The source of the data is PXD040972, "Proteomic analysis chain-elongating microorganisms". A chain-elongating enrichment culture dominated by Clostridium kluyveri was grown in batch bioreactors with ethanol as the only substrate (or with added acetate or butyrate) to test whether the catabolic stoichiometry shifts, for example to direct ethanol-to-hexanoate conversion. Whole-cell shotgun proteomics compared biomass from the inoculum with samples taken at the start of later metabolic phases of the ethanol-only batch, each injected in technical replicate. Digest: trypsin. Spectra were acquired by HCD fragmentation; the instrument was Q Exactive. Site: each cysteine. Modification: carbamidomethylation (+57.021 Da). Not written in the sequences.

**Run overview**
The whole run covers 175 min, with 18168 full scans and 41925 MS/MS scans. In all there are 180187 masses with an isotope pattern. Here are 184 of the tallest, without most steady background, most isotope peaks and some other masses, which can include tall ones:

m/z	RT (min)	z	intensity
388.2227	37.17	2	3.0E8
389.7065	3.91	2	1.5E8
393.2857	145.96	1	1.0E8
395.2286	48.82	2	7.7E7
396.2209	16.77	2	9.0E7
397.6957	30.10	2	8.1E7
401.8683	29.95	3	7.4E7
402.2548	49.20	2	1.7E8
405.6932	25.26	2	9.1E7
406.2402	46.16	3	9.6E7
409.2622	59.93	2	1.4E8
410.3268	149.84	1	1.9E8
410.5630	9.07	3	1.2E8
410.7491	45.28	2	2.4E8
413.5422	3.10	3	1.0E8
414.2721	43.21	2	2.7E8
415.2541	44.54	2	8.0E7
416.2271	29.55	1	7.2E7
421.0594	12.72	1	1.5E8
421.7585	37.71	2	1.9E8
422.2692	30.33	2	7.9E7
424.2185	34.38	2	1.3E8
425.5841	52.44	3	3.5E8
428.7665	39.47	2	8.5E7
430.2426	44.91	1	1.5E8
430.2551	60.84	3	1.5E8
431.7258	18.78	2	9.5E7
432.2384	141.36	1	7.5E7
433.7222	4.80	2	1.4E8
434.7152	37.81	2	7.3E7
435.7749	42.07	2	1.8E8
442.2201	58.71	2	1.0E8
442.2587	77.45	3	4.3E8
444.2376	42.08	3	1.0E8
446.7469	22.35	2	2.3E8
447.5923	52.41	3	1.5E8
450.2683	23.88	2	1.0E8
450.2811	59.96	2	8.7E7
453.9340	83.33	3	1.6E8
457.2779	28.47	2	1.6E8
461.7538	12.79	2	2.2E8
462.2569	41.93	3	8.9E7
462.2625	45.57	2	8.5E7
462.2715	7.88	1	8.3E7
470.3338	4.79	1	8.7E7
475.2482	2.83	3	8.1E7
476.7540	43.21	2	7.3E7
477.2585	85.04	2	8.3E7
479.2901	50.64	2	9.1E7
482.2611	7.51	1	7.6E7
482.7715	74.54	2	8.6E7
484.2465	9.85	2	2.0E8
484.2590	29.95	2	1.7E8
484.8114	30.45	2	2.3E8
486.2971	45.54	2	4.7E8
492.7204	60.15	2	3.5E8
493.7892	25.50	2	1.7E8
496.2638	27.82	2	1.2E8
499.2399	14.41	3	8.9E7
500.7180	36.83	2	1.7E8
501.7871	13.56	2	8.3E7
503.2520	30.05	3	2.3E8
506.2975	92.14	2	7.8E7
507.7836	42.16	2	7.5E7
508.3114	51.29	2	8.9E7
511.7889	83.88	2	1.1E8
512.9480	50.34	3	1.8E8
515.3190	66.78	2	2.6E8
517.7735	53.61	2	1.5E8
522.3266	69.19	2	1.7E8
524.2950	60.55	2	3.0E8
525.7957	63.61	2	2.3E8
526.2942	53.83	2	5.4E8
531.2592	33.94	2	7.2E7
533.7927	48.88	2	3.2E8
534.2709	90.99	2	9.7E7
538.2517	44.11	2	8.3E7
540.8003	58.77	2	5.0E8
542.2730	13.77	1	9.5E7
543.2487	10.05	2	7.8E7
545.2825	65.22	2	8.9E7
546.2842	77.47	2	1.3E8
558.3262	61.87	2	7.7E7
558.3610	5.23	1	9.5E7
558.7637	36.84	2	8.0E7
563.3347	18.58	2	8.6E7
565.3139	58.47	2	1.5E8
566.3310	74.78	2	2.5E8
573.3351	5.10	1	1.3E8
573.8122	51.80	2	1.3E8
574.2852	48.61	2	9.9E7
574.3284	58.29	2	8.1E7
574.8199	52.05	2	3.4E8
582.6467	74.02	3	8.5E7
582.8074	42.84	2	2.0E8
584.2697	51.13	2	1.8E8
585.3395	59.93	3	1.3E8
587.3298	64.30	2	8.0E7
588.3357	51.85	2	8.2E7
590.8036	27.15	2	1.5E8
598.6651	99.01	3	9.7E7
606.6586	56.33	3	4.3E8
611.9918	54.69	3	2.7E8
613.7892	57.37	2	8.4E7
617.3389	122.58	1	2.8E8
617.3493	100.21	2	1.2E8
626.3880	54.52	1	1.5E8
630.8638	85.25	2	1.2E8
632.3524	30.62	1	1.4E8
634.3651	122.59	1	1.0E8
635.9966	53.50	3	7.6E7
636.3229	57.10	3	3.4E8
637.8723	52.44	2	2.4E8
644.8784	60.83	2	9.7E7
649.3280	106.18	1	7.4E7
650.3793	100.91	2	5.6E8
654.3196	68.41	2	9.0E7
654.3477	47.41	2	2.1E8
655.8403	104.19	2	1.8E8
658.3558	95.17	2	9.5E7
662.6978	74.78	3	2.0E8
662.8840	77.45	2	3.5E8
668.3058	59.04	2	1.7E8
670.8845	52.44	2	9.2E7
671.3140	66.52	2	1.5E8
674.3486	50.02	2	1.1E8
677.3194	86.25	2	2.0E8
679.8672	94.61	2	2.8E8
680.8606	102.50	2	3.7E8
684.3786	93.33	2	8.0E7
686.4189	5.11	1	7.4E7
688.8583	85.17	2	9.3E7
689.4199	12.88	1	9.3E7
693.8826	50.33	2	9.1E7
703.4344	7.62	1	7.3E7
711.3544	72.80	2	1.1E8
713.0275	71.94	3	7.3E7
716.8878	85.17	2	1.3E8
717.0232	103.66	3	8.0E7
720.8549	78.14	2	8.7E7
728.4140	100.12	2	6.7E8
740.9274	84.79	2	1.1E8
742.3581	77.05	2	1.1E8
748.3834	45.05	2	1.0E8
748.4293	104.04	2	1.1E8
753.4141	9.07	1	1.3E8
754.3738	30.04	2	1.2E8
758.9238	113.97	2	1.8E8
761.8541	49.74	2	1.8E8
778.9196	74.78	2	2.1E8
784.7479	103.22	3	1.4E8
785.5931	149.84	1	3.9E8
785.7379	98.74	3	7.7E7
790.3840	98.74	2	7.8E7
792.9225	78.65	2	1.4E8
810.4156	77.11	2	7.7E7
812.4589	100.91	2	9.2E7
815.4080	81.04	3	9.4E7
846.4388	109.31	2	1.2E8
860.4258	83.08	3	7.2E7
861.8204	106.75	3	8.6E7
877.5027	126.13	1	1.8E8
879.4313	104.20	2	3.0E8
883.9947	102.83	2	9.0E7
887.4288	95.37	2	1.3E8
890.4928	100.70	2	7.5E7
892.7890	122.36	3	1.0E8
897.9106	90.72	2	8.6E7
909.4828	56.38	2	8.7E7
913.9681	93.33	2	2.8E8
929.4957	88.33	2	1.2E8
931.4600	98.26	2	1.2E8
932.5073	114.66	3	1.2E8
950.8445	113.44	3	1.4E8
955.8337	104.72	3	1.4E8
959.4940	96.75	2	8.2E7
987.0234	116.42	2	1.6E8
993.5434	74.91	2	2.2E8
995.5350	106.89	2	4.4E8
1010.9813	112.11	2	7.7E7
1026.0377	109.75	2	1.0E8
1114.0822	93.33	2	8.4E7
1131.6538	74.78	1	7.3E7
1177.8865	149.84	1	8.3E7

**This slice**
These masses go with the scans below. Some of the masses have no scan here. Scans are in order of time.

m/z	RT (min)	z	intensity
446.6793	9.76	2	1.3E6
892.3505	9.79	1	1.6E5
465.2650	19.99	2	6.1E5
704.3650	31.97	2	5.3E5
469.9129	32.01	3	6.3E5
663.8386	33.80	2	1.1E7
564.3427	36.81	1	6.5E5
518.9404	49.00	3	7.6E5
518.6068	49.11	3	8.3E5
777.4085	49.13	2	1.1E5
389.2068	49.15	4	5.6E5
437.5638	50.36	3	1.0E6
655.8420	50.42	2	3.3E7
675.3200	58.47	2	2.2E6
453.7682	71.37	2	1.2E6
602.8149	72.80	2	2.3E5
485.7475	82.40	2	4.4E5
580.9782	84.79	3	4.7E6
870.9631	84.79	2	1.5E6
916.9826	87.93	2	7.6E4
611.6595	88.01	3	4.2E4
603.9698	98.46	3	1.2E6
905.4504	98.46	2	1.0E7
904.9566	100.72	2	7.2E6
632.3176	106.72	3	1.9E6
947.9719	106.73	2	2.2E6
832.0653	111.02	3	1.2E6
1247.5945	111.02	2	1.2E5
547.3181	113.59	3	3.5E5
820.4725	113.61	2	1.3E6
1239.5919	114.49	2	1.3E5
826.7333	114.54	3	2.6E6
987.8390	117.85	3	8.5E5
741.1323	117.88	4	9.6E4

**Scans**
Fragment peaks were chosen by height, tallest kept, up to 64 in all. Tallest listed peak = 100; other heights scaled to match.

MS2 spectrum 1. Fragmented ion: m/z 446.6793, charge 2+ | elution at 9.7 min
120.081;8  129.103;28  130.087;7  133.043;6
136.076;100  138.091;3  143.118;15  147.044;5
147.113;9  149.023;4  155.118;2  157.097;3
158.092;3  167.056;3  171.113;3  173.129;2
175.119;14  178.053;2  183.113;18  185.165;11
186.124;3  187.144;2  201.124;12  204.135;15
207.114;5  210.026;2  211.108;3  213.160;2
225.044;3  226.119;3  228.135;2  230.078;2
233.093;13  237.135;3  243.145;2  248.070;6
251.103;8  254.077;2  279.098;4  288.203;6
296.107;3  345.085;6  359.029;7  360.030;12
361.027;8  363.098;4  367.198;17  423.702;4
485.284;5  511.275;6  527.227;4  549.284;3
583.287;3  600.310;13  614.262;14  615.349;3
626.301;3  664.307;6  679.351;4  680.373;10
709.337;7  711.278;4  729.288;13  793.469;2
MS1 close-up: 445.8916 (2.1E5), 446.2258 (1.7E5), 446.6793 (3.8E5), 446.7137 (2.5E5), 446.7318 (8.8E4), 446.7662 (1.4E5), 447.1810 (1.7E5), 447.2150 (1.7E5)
Candidates:
1. YDSCYGK, 0.99
Fragment annotation: 129.10 y1-H2O | 130.09 y1-NH3 | 133.04 C(cam) immonium | 136.08 Y immonium | 147.11 y1 | 186.12 y2-H2O | 204.14 y2 | 251.10 a2 | 279.10 b2 | 345.09 internal DSC-H2O | 363.10 internal DSC | 367.20 y3 | 527.23 y4 | 614.26 y5 | 711.28 y6-H2O | 729.29 y6

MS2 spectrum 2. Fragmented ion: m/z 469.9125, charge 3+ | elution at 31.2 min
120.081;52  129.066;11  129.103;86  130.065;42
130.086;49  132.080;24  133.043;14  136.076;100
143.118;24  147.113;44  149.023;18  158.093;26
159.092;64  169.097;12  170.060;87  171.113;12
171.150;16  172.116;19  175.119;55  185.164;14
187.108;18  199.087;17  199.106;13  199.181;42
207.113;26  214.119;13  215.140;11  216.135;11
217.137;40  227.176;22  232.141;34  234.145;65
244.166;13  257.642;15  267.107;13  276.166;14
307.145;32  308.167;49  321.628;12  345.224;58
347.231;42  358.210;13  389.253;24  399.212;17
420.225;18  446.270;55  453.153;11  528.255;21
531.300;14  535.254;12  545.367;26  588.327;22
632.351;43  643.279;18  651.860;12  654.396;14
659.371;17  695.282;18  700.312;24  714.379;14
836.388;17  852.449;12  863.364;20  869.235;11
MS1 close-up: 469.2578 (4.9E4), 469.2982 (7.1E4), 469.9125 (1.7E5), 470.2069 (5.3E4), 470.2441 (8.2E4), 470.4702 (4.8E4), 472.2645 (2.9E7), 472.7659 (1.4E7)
Candidates:
1. RQNEDGYVVLSK, 0.99
Fragment annotation: 129.10 y1-H2O | 130.09 y1-NH3 | 136.08 Y immonium | 147.11 y1 | 215.14 y4-NH3(2+) | 216.14 y2-H2O | 234.15 y2 | 347.23 y3 | 399.21 b3 | 528.26 b4 | 545.37 y5 | 643.28 b5 | 700.31 b6 | 863.36 b7

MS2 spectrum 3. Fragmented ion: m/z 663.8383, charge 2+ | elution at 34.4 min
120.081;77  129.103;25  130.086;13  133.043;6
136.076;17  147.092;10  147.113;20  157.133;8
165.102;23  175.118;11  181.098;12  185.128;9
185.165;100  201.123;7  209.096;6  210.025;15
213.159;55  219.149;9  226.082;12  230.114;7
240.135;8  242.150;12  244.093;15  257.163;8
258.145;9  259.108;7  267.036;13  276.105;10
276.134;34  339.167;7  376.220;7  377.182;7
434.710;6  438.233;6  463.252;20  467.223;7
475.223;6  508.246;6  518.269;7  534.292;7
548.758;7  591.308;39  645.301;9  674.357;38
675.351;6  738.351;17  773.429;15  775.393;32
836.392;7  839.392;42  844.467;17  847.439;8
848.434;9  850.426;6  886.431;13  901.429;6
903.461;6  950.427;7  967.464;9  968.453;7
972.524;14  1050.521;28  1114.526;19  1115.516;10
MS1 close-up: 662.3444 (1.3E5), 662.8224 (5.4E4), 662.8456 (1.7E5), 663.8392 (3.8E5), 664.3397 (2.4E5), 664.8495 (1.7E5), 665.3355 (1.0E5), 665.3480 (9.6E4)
Candidates:
1. IVFQTM(ox)GASTQK, 0.99
Fragment annotation: 120.08 F immonium | 129.10 y1-H2O | 130.09 y1-NH3 | 147.11 y1 | 185.17 a2 | 213.16 b2 | 230.11 internal QT | 257.16 y2-H2O | 258.15 y2-NH3 | 276.13 internal FQ | 376.22 y3 | 377.18 internal FQT | 463.25 y4 | 475.22 y9-H2O(2+) | 534.29 y5 | 548.76 y10-H2O(2+) | 591.31 y6 | 738.35 y7 | 775.39 b7-H2O | 839.39 y8 | 903.46 y9-CH4SO | 950.43 y9-NH3 | 967.46 y9 | 1050.52 y10-CH4SO | 1114.53 y10

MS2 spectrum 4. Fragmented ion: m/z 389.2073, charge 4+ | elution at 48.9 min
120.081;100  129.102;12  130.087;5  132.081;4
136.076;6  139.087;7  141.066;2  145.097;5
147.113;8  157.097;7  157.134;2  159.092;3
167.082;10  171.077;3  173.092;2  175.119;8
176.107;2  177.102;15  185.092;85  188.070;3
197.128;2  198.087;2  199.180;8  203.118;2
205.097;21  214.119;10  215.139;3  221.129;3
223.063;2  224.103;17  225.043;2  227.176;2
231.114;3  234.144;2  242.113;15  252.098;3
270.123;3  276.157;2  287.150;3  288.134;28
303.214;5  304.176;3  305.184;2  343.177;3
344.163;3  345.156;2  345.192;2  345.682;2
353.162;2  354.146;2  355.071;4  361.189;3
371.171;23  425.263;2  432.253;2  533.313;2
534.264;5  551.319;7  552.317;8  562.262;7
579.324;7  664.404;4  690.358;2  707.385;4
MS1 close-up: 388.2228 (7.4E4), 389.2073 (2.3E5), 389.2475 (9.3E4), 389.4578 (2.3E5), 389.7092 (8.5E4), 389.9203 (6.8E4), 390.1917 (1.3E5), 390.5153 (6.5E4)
Candidates:
1. FREELTAQFEKR, 0.99
Fragment annotation: 120.08 F immonium | 175.12 y1 | 287.15 b2-NH3 | 303.21 y2 | 304.18 b2 | 345.19 y5-H2O(2+) | 345.68 y5-NH3(2+) | 432.25 y3 | 534.26 a4 | 562.26 b4 | 579.32 y4 | 690.36 b11(2+) | 707.39 y5

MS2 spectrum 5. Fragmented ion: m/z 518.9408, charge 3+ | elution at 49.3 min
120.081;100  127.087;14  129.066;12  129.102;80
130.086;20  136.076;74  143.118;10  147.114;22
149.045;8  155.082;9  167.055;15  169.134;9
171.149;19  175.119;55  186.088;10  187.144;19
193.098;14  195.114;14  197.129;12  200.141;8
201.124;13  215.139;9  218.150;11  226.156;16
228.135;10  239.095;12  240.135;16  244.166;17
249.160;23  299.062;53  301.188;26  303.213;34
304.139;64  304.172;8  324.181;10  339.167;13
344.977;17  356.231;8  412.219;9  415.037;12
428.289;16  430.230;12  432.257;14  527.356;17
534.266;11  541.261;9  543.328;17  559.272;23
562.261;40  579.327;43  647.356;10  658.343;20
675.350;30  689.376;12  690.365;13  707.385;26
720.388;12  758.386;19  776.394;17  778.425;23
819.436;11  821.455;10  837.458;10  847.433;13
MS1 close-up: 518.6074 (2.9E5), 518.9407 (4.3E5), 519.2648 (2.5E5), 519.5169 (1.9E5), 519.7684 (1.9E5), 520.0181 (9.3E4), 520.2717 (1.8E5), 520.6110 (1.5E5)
Candidates:
1. FREELTAQFEKR at M+1, 0.99
Fragment annotation: 120.08 F immonium | 175.12 y1 | 303.21 y2 | 304.17 b2 | 432.26 y3 | 534.27 a4 | 562.26 b4 | 579.33 y4 | 647.36 a5 | 675.35 b5 | 689.38 y5-H2O | 690.37 b11(2+) | 707.39 y5 | 758.39 b6-H2O | 776.39 b6 | 778.43 y6 | 819.44 a7 | 847.43 b7

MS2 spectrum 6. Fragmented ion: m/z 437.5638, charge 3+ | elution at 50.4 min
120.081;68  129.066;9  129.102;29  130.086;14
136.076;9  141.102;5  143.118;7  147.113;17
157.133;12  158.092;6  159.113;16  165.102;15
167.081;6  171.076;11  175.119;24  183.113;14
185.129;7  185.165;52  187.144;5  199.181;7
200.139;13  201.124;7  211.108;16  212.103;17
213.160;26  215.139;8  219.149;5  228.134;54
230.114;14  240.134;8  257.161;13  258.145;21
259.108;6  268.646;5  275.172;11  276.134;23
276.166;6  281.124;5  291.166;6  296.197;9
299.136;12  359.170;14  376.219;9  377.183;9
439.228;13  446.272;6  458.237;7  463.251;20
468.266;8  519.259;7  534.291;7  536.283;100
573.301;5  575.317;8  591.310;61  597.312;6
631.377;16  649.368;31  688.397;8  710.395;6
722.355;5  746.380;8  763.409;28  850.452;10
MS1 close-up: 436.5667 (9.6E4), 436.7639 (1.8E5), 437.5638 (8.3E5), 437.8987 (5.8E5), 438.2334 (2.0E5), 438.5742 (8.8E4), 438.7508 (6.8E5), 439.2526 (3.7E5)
Against scan 3, the neutral mass is about 15.99 Da lighter. Recurring here: that scan's b2, y1, y3, y4, y5 and y6. Moved by the same mass: scan 3's y7 to 722.36.
Candidates:
1. IVFQTMGASTQK, 0.99
Fragment annotation: 120.08 F immonium | 129.10 y1-H2O | 130.09 y1-NH3 | 147.11 y1 | 185.17 a2 | 213.16 b2 | 257.16 y2-H2O | 258.15 y2-NH3 | 275.17 y2 | 359.17 internal FQT-H2O | 376.22 y3 | 377.18 internal FQT | 463.25 y4 | 534.29 y5 | 573.30 y6-H2O | 591.31 y6 | 722.36 y7

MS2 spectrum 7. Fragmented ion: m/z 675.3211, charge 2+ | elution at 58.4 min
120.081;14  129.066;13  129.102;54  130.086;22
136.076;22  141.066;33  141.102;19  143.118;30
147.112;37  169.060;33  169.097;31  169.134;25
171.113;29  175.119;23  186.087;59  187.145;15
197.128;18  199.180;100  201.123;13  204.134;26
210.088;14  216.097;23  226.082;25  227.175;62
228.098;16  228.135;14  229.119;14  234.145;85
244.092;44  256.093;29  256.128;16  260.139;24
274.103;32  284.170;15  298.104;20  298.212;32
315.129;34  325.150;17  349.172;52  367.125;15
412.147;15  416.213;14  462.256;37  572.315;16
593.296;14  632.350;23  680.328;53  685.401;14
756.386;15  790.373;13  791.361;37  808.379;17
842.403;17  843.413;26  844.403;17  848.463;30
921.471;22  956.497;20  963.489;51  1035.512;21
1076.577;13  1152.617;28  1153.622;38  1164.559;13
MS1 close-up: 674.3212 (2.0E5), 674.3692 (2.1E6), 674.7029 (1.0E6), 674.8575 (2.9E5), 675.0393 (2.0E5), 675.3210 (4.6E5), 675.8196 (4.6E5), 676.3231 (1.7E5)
Candidates:
1. ANENLQSMIDSK, 0.99
Fragment annotation: 129.10 y1-H2O | 130.09 y1-NH3 | 147.11 y1 | 169.06 b2-NH3 | 186.09 b2 | 234.15 y2 | 298.10 b3-NH3 | 315.13 b3 | 349.17 y3 | 412.15 b4-NH3 | 462.26 y4 | 593.30 y5 | 680.33 y6 | 790.37 y7-H2O | 791.36 y7-NH3 | 808.38 y7 | 921.47 y8 | 1035.51 y9 | 1164.56 y10

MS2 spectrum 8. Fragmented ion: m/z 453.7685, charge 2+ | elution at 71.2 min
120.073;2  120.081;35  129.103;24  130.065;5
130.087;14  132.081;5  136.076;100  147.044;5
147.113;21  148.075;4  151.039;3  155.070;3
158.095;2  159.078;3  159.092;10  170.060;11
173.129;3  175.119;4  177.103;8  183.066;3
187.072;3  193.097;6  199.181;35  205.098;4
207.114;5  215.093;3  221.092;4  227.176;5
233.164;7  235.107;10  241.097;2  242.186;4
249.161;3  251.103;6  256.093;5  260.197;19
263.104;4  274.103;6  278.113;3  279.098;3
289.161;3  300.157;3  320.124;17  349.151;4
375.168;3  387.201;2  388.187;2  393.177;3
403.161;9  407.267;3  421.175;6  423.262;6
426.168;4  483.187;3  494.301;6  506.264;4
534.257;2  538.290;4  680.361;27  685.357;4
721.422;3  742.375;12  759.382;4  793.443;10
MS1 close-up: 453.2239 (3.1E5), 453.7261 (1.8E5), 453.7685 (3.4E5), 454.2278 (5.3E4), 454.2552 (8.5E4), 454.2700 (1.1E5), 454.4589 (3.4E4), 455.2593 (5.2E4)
Candidates:
1. LLGESFIK, 0.95
Fragment annotation: 120.08 F immonium | 129.10 y1-H2O | 130.09 y1-NH3 | 147.11 y1 | 199.18 a2 | 227.18 b2 | 242.19 y2-H2O | 256.09 internal GES-H2O | 260.20 y2 | 274.10 internal GES | 300.16 internal LGE | 407.27 y3 | 421.18 internal GESF | 494.30 y4 | 680.36 y6 | 793.44 y7

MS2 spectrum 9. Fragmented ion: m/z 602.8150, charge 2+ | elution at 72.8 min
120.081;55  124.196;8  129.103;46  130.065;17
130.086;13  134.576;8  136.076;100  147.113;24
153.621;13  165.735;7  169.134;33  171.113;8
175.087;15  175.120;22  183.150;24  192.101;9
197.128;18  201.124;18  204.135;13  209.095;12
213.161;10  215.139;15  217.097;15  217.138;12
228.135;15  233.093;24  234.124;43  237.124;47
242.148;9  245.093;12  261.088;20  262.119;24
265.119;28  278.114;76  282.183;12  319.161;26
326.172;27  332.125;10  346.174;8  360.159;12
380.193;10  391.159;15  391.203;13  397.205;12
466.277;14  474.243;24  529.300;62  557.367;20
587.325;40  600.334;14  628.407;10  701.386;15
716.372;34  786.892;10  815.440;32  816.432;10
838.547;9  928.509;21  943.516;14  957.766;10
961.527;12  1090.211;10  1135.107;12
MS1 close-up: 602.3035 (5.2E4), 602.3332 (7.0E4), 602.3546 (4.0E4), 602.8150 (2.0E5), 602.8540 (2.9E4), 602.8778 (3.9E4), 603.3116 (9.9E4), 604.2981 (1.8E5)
Candidates:
1. NFELTAPIDGK, 0.99
Fragment annotation: 120.08 F immonium | 129.10 y1-H2O | 130.09 y1-NH3 | 147.11 y1 | 204.14 y2 | 234.12 a2 | 245.09 b2-NH3 | 262.12 b2 | 282.18 internal API | 319.16 y3 | 326.17 internal PID | 391.16 b3 | 529.30 y5 | 600.33 y6 | 701.39 y7 | 943.52 y9

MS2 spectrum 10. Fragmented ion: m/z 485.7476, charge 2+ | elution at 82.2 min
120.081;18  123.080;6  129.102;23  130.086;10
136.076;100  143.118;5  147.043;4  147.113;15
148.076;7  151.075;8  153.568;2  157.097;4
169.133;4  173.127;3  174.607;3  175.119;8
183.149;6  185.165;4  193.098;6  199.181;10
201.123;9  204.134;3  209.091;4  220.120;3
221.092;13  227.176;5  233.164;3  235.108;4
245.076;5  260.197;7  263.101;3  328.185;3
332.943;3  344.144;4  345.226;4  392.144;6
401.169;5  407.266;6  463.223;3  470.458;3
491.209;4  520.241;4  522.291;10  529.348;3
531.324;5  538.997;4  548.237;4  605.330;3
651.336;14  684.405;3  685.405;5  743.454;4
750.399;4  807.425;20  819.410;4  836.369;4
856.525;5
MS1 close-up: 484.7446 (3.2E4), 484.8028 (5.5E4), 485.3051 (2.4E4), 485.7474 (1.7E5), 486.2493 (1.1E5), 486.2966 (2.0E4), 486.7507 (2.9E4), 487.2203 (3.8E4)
Candidates:
1. YGVEDFIK, 0.99
Fragment annotation: 120.08 F immonium | 129.10 y1-H2O | 130.09 y1-NH3 | 136.08 Y immonium | 147.11 y1 | 157.10 internal GV | 193.10 a2 | 221.09 b2 | 235.11 internal DF-CO | 245.08 internal ED | 260.20 y2 | 263.10 internal DF | 344.14 internal VED | 392.14 internal EDF | 401.17 internal GVED | 407.27 y3 | 522.29 y4 | 651.34 y5 | 750.40 y6 | 807.43 y7

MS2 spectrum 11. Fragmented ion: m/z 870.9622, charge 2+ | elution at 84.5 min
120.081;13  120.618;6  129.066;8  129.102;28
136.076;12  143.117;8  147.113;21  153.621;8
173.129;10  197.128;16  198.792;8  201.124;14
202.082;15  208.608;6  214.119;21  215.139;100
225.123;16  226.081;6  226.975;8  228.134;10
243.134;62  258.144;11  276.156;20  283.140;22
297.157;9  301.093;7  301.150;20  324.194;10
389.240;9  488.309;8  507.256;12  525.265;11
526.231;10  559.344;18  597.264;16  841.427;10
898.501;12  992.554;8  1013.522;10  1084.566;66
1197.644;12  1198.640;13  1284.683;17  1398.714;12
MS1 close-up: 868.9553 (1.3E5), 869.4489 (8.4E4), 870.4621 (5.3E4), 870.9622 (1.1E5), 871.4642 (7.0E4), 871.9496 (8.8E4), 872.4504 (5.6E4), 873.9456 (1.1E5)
Candidates:
1. EIVNSIADTTHAVLEK at M+1, 0.99
Fragment annotation: 129.10 y1-H2O | 147.11 y1 | 173.13 internal SI-CO | 201.12 internal SI | 202.08 internal NS | 214.12 internal VN | 215.14 a2 | 225.12 b2-H2O | 243.13 b2 | 258.14 y2-H2O | 276.16 y2 | 283.14 internal VNS-H2O | 301.15 internal VNS | 324.19 b3-H2O | 389.24 y3 | 488.31 y4 | 525.27 b5-H2O | 559.34 y5 | 898.50 y8 | 1013.52 y9 | 1084.57 y10 | 1197.64 y11 | 1198.64 y11+i | 1284.68 y12 | 1398.71 y13

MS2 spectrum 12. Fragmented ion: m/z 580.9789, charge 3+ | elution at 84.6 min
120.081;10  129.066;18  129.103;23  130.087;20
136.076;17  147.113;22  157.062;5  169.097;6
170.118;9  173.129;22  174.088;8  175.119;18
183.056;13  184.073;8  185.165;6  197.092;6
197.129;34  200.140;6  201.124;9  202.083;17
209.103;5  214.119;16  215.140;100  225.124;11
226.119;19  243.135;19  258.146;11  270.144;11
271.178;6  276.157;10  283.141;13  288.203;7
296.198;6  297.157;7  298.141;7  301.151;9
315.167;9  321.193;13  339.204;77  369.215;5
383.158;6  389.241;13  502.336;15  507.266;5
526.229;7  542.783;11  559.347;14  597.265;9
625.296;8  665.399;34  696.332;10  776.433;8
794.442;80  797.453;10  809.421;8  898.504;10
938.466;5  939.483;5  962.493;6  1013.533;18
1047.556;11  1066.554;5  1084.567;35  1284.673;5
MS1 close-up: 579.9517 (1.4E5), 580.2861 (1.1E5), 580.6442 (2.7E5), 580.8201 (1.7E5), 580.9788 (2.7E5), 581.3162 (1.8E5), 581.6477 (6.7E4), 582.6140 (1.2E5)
Candidates:
1. EIVNSIADTTHAVLEK at M+1, 0.99
Fragment annotation: 129.10 y1-H2O | 130.09 y1-NH3 | 147.11 y1 | 215.14 a2 | 225.12 b2-H2O | 243.14 b2 | 258.15 y2-H2O | 276.16 y2 | 283.14 internal VNS-H2O | 297.16 internal NSI-H2O | 301.15 internal VNS | 315.17 internal NSI | 389.24 y3 | 507.27 y9(2+) | 542.78 y10(2+) | 559.35 y5 | 797.45 y7 | 898.50 y8 | 1013.53 y9 | 1066.55 y10-H2O | 1084.57 y10 | 1284.67 y12

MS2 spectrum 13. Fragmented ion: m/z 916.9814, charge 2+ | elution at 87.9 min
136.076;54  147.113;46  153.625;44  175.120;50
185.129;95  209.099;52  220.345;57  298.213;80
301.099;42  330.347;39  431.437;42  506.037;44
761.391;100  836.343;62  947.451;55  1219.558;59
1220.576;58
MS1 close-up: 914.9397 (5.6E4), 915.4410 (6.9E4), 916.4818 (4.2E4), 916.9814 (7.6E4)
Candidates:
1. IAIITTGSQGEPMSALSR at M+1, 0.90
Fragment annotation: 175.12 y1 | 185.13 b2 | 298.21 b3 | 761.39 y7 | 947.45 y9 | 1219.56 y12

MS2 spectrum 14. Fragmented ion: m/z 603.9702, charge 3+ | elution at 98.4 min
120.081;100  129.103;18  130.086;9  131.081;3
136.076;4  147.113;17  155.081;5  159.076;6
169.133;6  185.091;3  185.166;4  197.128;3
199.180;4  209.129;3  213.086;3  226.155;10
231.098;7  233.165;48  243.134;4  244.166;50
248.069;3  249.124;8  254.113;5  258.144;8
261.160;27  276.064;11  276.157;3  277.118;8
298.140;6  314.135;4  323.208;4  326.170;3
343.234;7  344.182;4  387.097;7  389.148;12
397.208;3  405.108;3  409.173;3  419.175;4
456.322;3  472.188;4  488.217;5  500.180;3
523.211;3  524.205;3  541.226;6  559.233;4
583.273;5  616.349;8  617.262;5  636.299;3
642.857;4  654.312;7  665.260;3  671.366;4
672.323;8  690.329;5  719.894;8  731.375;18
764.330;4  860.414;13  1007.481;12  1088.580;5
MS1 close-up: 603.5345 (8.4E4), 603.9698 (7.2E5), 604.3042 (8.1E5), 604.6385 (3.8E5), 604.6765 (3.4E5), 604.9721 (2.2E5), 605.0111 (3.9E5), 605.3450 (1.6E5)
Candidates:
1. ASSTTELIFEN(deam)CIVPK, 0.99
Fragment annotation: 120.08 F immonium | 129.10 y1-H2O | 130.09 y1-NH3 | 131.08 a2 | 147.11 y1 | 159.08 b2 | 169.13 internal VP-CO | 197.13 internal VP | 213.09 internal TE-H2O | 226.16 y2-H2O | 231.10 internal TE | 233.17 internal IF-CO | 243.13 internal EL | 244.17 y2 | 248.07 internal N(deam)C-CO | 249.12 internal FE-CO | 261.16 internal IF | 276.06 internal N(deam)C | 277.12 internal FE | 326.17 internal TEL-H2O | 343.23 y3 | 344.18 internal TEL | 387.10 internal EN(deam)C-H2O | 389.15 internal N(deam)CI | 405.11 internal EN(deam)C | 419.18 internal STTE | 456.32 y4 | 488.22 internal N(deam)CIV | 559.23 b6-H2O | 616.35 y5 | 672.32 b7-H2O | 690.33 b7 | 731.38 y6 | 860.41 y7 | 1007.48 y8

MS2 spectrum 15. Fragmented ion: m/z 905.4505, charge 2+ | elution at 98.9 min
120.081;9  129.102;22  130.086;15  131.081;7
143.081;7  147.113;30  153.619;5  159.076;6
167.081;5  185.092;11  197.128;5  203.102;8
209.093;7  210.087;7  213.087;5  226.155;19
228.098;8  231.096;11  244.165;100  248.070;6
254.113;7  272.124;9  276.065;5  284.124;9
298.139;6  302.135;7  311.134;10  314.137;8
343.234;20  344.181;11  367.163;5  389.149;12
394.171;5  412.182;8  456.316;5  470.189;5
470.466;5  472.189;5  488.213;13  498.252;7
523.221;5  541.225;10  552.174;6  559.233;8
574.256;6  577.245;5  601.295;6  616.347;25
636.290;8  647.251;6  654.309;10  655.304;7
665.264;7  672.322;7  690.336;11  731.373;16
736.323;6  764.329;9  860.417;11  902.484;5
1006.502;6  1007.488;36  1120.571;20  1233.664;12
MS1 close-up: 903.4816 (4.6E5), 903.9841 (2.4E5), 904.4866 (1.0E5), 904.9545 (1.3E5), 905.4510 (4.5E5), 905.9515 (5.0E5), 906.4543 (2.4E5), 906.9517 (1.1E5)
The same neutral mass as scan 14, in a different charge state. The peaks in common include that scan's y1, y2, y3, y4, y5, y6, y7 and y8.
Candidates:
1. ASSTTELIFEN(deam)CIVPK, 0.99
Fragment annotation: 120.08 F immonium | 129.10 y1-H2O | 130.09 y1-NH3 | 131.08 a2 | 147.11 y1 | 159.08 b2 | 185.09 internal TT-H2O | 197.13 internal VP | 203.10 internal TT | 213.09 internal TE-H2O | 226.16 y2-H2O | 228.10 b3-H2O | 231.10 internal TE | 244.17 y2 | 248.07 internal N(deam)C-CO | 276.07 internal N(deam)C | 343.23 y3 | 344.18 internal TEL | 389.15 internal N(deam)CI | 456.32 y4 | 488.21 internal N(deam)CIV | 552.17 internal FEN(deam)C | 559.23 b6-H2O | 577.25 b6 | 616.35 y5 | 672.32 b7-H2O | 690.34 b7 | 731.37 y6 | 860.42 y7 | 1007.49 y8 | 1120.57 y9 | 1233.66 y10

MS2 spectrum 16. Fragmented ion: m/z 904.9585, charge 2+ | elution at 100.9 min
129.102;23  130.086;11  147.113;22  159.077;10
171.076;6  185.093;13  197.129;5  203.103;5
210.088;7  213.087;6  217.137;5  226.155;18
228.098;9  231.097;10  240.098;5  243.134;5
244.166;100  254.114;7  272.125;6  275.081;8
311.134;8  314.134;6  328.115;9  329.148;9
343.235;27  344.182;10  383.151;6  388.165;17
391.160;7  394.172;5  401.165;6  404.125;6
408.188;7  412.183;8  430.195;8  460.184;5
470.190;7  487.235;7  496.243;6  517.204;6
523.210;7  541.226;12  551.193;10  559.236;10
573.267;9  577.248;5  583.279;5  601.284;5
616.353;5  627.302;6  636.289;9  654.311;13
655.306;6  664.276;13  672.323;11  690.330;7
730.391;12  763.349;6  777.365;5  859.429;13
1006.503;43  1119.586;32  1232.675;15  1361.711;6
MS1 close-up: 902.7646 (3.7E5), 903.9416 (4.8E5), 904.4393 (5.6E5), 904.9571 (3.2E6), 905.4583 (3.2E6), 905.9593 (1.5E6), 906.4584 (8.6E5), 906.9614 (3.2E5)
Compared with scan 15, the neutral mass is about 0.98 Da lighter. The peaks in common include scan 15's b2, b6, b7, y1, y2, y3 and y5. Shifted by that mass: scan 15's y6 to 730.39, y7 to 859.43, y8 to 1006.50, y9 to 1119.59, y10 to 1232.68.
Candidates:
1. ASSTTELIFENCIVPK, 0.99
Fragment annotation: 129.10 y1-H2O | 130.09 y1-NH3 | 147.11 y1 | 159.08 b2 | 185.09 internal TT-H2O | 197.13 internal VP | 203.10 internal TT | 213.09 internal TE-H2O | 226.16 y2-H2O | 228.10 b3-H2O | 231.10 internal TE | 243.13 internal EL | 244.17 y2 | 275.08 internal NC | 329.15 b4-H2O | 343.24 y3 | 344.18 internal TEL | 388.17 internal NCI | 391.16 internal FEN | 404.13 internal ENC | 430.20 b5-H2O | 487.24 internal NCIV | 517.20 internal ENCI | 551.19 internal FENC | 559.24 b6-H2O | 577.25 b6 | 616.35 y5 | 672.32 b7-H2O | 690.33 b7 | 730.39 y6 | 859.43 y7 | 1006.50 y8 | 1119.59 y9 | 1232.68 y10 | 1361.71 y11

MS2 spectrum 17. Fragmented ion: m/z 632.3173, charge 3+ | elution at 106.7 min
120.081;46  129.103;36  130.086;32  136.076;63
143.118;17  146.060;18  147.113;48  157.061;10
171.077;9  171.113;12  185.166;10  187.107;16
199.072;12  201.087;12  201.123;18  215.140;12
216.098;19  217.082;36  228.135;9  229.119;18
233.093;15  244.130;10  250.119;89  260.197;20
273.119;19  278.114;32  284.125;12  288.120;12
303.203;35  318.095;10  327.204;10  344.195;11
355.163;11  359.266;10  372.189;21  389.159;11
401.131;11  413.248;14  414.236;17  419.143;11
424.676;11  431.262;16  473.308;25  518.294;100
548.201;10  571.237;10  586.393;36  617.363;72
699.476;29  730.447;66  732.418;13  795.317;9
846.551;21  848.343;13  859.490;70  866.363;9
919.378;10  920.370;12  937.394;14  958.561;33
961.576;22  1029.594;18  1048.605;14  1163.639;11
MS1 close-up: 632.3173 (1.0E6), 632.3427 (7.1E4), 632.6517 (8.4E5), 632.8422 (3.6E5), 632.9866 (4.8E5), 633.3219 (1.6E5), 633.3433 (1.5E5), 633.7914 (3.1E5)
Candidates:
1. NYSEAETAAVELVSQGVK, 0.99
Fragment annotation: 129.10 y1-H2O | 130.09 y1-NH3 | 136.08 Y immonium | 143.12 internal AV-CO | 147.11 y1 | 171.11 internal AV | 187.11 internal VS | 199.07 internal SE-H2O | 201.09 internal EA | 201.12 internal VE-CO | 216.10 internal SQ | 217.08 internal SE | 229.12 internal VE | 244.13 internal TAA | 250.12 a2 | 273.12 internal SQG | 278.11 b2 | 288.12 internal SEA | 303.20 y3 | 372.19 internal VSQG | 414.24 y4-NH3 | 431.26 y4 | 518.29 y5 | 548.20 b5-NH3 | 617.36 y6 | 730.45 y7 | 795.32 b7 | 848.34 b8-H2O | 859.49 y8 | 919.38 b9-H2O | 920.37 b9-NH3 | 937.39 b9 | 958.56 y9 | 1029.59 y10

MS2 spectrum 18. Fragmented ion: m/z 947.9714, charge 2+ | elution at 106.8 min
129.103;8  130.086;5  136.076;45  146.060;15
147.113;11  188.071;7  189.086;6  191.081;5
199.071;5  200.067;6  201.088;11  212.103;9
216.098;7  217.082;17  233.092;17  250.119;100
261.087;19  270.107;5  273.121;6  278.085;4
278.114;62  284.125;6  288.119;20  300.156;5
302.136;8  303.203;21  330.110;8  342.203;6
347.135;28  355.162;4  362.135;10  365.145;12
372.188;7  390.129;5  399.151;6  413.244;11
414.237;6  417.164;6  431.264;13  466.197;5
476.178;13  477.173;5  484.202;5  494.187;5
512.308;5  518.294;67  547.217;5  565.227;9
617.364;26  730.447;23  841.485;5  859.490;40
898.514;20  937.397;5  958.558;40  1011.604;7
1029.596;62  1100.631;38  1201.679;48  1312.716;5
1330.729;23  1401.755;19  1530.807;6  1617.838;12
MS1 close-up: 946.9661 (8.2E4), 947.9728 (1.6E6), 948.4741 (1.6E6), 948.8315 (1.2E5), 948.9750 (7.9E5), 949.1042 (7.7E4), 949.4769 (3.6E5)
The same neutral mass as scan 17, at another charge and at about the same time. Recurring here: that scan's y3, y4, y5, y6, y7, y8, y9 and y10.
Candidates:
1. NYSEAETAAVELVSQGVK, 0.99
Fragment annotation: 129.10 y1-H2O | 130.09 y1-NH3 | 136.08 Y immonium | 147.11 y1 | 189.09 internal SE-CO | 199.07 internal SE-H2O | 201.09 internal EA | 216.10 internal SQ | 217.08 internal SE | 250.12 a2 | 261.09 b2-NH3 | 270.11 internal SEA-H2O | 273.12 internal SQG | 278.11 b2 | 284.13 internal AET-H2O | 288.12 internal SEA | 300.16 internal AVE | 302.14 internal AET | 303.20 y3 | 342.20 internal VEL | 347.14 b3-H2O | 365.15 b3 | 372.19 internal VSQG | 414.24 y4-NH3 | 417.16 internal SEAE | 431.26 y4 | 466.20 a4 | 476.18 b4-H2O | 494.19 b4 | 518.29 y5 | 547.22 b5-H2O | 565.23 b5 | 617.36 y6 | 730.45 y7 | 841.49 y8-H2O | 859.49 y8 | 937.40 b9 | 958.56 y9 | 1029.60 y10 | 1100.63 y11 | 1201.68 y12 | 1312.72 y13-H2O | 1330.73 y13 | 1401.76 y14 | 1530.81 y15 | 1617.84 y16

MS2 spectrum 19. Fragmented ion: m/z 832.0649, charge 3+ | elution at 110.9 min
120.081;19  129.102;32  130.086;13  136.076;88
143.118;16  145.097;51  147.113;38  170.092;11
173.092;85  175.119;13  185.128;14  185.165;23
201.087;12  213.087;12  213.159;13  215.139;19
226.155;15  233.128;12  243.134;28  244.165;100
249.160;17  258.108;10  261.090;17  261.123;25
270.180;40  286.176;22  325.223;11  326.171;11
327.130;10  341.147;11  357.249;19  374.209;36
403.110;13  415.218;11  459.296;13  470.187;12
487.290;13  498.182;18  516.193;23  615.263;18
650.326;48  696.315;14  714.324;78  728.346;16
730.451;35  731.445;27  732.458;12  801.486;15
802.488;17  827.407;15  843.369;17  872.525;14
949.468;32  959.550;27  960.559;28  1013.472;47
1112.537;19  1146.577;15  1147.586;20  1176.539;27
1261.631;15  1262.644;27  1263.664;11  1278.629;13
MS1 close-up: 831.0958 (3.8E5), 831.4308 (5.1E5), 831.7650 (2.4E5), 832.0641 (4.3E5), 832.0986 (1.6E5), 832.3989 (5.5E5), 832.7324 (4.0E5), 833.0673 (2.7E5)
Candidates:
1. TALEQTLSTMELYGLEPEM(ox)GHK, 0.90
Fragment annotation: 129.10 y1-H2O | 130.09 y1-NH3 | 136.08 Y immonium | 145.10 a2 | 147.11 y1 | 173.09 b2 | 286.18 b3 | 415.22 b4 | 650.33 y6-CH4SO | 696.32 y6-H2O | 714.32 y6 | 827.41 b8-NH3 | 843.37 y7 | 949.47 y9-CH4SO | 1013.47 y9 | 1112.54 y10-CH4SO | 1176.54 y10

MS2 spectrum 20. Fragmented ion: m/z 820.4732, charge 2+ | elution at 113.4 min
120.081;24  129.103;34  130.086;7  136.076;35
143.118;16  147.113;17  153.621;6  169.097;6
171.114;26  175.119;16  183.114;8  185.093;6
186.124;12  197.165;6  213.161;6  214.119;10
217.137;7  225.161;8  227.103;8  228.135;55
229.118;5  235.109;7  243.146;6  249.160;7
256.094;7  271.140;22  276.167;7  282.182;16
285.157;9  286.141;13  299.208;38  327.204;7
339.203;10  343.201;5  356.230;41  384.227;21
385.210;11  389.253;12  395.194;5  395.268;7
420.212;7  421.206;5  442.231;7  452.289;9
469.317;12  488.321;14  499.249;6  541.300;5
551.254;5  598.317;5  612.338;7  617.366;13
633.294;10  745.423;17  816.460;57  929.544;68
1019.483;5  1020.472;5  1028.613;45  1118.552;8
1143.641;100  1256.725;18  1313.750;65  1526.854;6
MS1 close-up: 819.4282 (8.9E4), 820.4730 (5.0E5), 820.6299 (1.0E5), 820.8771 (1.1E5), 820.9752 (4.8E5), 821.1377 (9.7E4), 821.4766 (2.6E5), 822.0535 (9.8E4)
Candidates:
1. IGGVGIDVIAQEVLTR, 0.99
Fragment annotation: 143.12 a2 | 171.11 b2 | 175.12 y1 | 213.16 internal VI | 214.12 internal GGV | 228.14 b3 | 229.12 internal ID | 271.14 internal GGVG | 276.17 y2 | 286.14 internal GID | 299.21 a4 | 327.20 b4 | 356.23 a5 | 384.23 b5 | 385.21 internal VGID | 389.25 y3 | 442.23 internal IAQE | 488.32 y4 | 612.34 b7 | 617.37 y5 | 745.42 y6 | 816.46 y7 | 929.54 y8 | 1028.61 y9 | 1143.64 y10 | 1256.73 y11 | 1313.75 y12 | 1526.85 y15

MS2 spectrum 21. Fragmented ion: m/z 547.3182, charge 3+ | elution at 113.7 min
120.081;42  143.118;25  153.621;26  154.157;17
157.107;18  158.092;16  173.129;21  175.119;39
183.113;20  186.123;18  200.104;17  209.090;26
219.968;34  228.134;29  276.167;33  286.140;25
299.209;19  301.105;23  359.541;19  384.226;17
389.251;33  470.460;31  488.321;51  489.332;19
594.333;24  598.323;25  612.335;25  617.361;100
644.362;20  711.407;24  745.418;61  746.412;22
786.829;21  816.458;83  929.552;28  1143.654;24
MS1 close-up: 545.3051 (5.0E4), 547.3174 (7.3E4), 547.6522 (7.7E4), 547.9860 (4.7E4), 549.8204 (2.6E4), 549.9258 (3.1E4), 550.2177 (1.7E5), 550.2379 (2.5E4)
Same neutral mass as scan 20, in a different charge state and at about the same time. Shared peaks include scan 20's y2, y3, y4, y5, y6, y7, y8 and y10.
Candidates:
1. IGGVGIDVIAQEVLTR, 0.99
Fragment annotation: 143.12 a2 | 157.11 y1-H2O | 158.09 y1-NH3 | 175.12 y1 | 186.12 y3-H2O(2+) | 200.10 internal AQ | 228.13 b3 | 276.17 y2 | 286.14 internal GID | 384.23 b5 | 389.25 y3 | 488.32 y4 | 594.33 b7-H2O | 612.34 b7 | 617.36 y5 | 711.41 b8 | 745.42 y6 | 816.46 y7 | 929.55 y8 | 1143.65 y10

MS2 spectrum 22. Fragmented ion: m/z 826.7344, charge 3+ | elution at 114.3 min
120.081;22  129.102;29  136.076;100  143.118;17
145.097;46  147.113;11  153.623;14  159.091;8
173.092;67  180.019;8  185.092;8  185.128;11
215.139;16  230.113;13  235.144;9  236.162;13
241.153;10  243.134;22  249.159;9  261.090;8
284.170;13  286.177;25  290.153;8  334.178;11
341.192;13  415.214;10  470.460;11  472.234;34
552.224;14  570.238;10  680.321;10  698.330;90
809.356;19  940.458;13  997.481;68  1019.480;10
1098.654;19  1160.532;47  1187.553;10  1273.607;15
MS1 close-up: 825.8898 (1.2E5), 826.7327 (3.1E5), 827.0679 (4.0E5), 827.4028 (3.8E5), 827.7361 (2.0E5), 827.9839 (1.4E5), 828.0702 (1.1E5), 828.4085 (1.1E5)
Relative to scan 19, the neutral mass is about 15.99 Da lighter. The peaks in common include scan 19's b2, b3, b4 and y1. Shifted by that mass: scan 19's y6 to 698.33, y9 to 997.48, y10 to 1160.53.
Candidates:
1. TALEQTLSTMELYGLEPEMGHK, 0.99
Fragment annotation: 129.10 y1-H2O | 136.08 Y immonium | 145.10 a2 | 147.11 y1 | 173.09 b2 | 185.13 internal AL | 215.14 internal TL | 230.11 internal QT | 243.13 internal LE | 261.09 internal ME | 284.17 y2 | 286.18 b3 | 334.18 internal LYG | 341.19 y3 | 415.21 b4 | 472.23 y4 | 552.22 internal PEMGH | 680.32 y6-H2O | 698.33 y6 | 809.36 y7-H2O | 940.46 y8 | 997.48 y9 | 1160.53 y10 | 1187.55 b11-H2O | 1273.61 y11

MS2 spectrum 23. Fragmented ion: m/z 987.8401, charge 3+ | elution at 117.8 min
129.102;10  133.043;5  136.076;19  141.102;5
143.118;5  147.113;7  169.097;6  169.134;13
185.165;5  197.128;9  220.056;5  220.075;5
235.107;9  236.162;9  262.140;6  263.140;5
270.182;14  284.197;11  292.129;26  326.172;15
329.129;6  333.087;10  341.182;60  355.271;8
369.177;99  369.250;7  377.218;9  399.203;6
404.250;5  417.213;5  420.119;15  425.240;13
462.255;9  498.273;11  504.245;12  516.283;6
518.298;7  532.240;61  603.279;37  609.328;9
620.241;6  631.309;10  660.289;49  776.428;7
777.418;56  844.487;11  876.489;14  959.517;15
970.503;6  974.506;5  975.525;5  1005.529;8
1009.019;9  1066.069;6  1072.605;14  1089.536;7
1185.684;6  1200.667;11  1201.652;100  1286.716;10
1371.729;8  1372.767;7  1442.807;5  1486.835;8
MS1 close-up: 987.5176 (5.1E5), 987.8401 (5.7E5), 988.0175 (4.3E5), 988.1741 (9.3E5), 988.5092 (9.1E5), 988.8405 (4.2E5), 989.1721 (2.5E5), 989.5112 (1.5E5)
Candidates:
1. VSCGDSIILGNACGASLTLLDALAANKEK, 0.90
Fragment annotation: 129.10 y1-H2O | 133.04 C(cam) immonium | 147.11 y1 | 169.10 b2-H2O | 329.13 b3-H2O | 404.25 y3 | 518.30 y4 | 844.49 y8 | 959.52 y9 | 1009.02 y20(2+) | 1072.61 y10 | 1185.68 y11 | 1286.72 y12 | 1486.84 y14

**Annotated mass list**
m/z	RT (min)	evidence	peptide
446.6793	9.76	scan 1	YDSCYGK
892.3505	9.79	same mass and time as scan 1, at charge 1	YDSCYGK
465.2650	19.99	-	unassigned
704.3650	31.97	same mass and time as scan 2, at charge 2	RQNEDGYVVLSK
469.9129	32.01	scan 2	RQNEDGYVVLSK
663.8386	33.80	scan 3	IVFQTM(ox)GASTQK
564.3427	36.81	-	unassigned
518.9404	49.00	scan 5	FREELTAQFEKR at M+1
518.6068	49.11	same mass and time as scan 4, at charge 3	FREELTAQFEKR
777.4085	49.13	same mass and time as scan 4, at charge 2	FREELTAQFEKR
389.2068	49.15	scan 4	FREELTAQFEKR
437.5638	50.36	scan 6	IVFQTMGASTQK
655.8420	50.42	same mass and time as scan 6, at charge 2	IVFQTMGASTQK
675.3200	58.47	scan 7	ANENLQSMIDSK
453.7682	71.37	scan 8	LLGESFIK
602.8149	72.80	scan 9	NFELTAPIDGK
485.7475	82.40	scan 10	YGVEDFIK
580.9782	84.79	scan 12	EIVNSIADTTHAVLEK at M+1
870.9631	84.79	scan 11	EIVNSIADTTHAVLEK at M+1
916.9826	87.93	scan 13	IAIITTGSQGEPMSALSR at M+1
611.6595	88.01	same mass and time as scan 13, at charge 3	IAIITTGSQGEPMSALSR at M+1
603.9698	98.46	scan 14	ASSTTELIFEN(deam)CIVPK
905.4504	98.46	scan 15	ASSTTELIFEN(deam)CIVPK
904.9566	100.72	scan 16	ASSTTELIFENCIVPK
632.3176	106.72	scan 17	NYSEAETAAVELVSQGVK
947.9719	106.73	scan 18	NYSEAETAAVELVSQGVK
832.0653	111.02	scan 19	TALEQTLSTMELYGLEPEM(ox)GHK
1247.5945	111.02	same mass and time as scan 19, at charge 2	TALEQTLSTMELYGLEPEM(ox)GHK
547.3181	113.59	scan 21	IGGVGIDVIAQEVLTR
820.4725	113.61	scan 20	IGGVGIDVIAQEVLTR
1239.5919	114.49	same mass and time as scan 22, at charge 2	TALEQTLSTMELYGLEPEMGHK
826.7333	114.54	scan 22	TALEQTLSTMELYGLEPEMGHK
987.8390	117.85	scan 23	VSCGDSIILGNACGASLTLLDALAANKEK
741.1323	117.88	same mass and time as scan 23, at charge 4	VSCGDSIILGNACGASLTLLDALAANKEK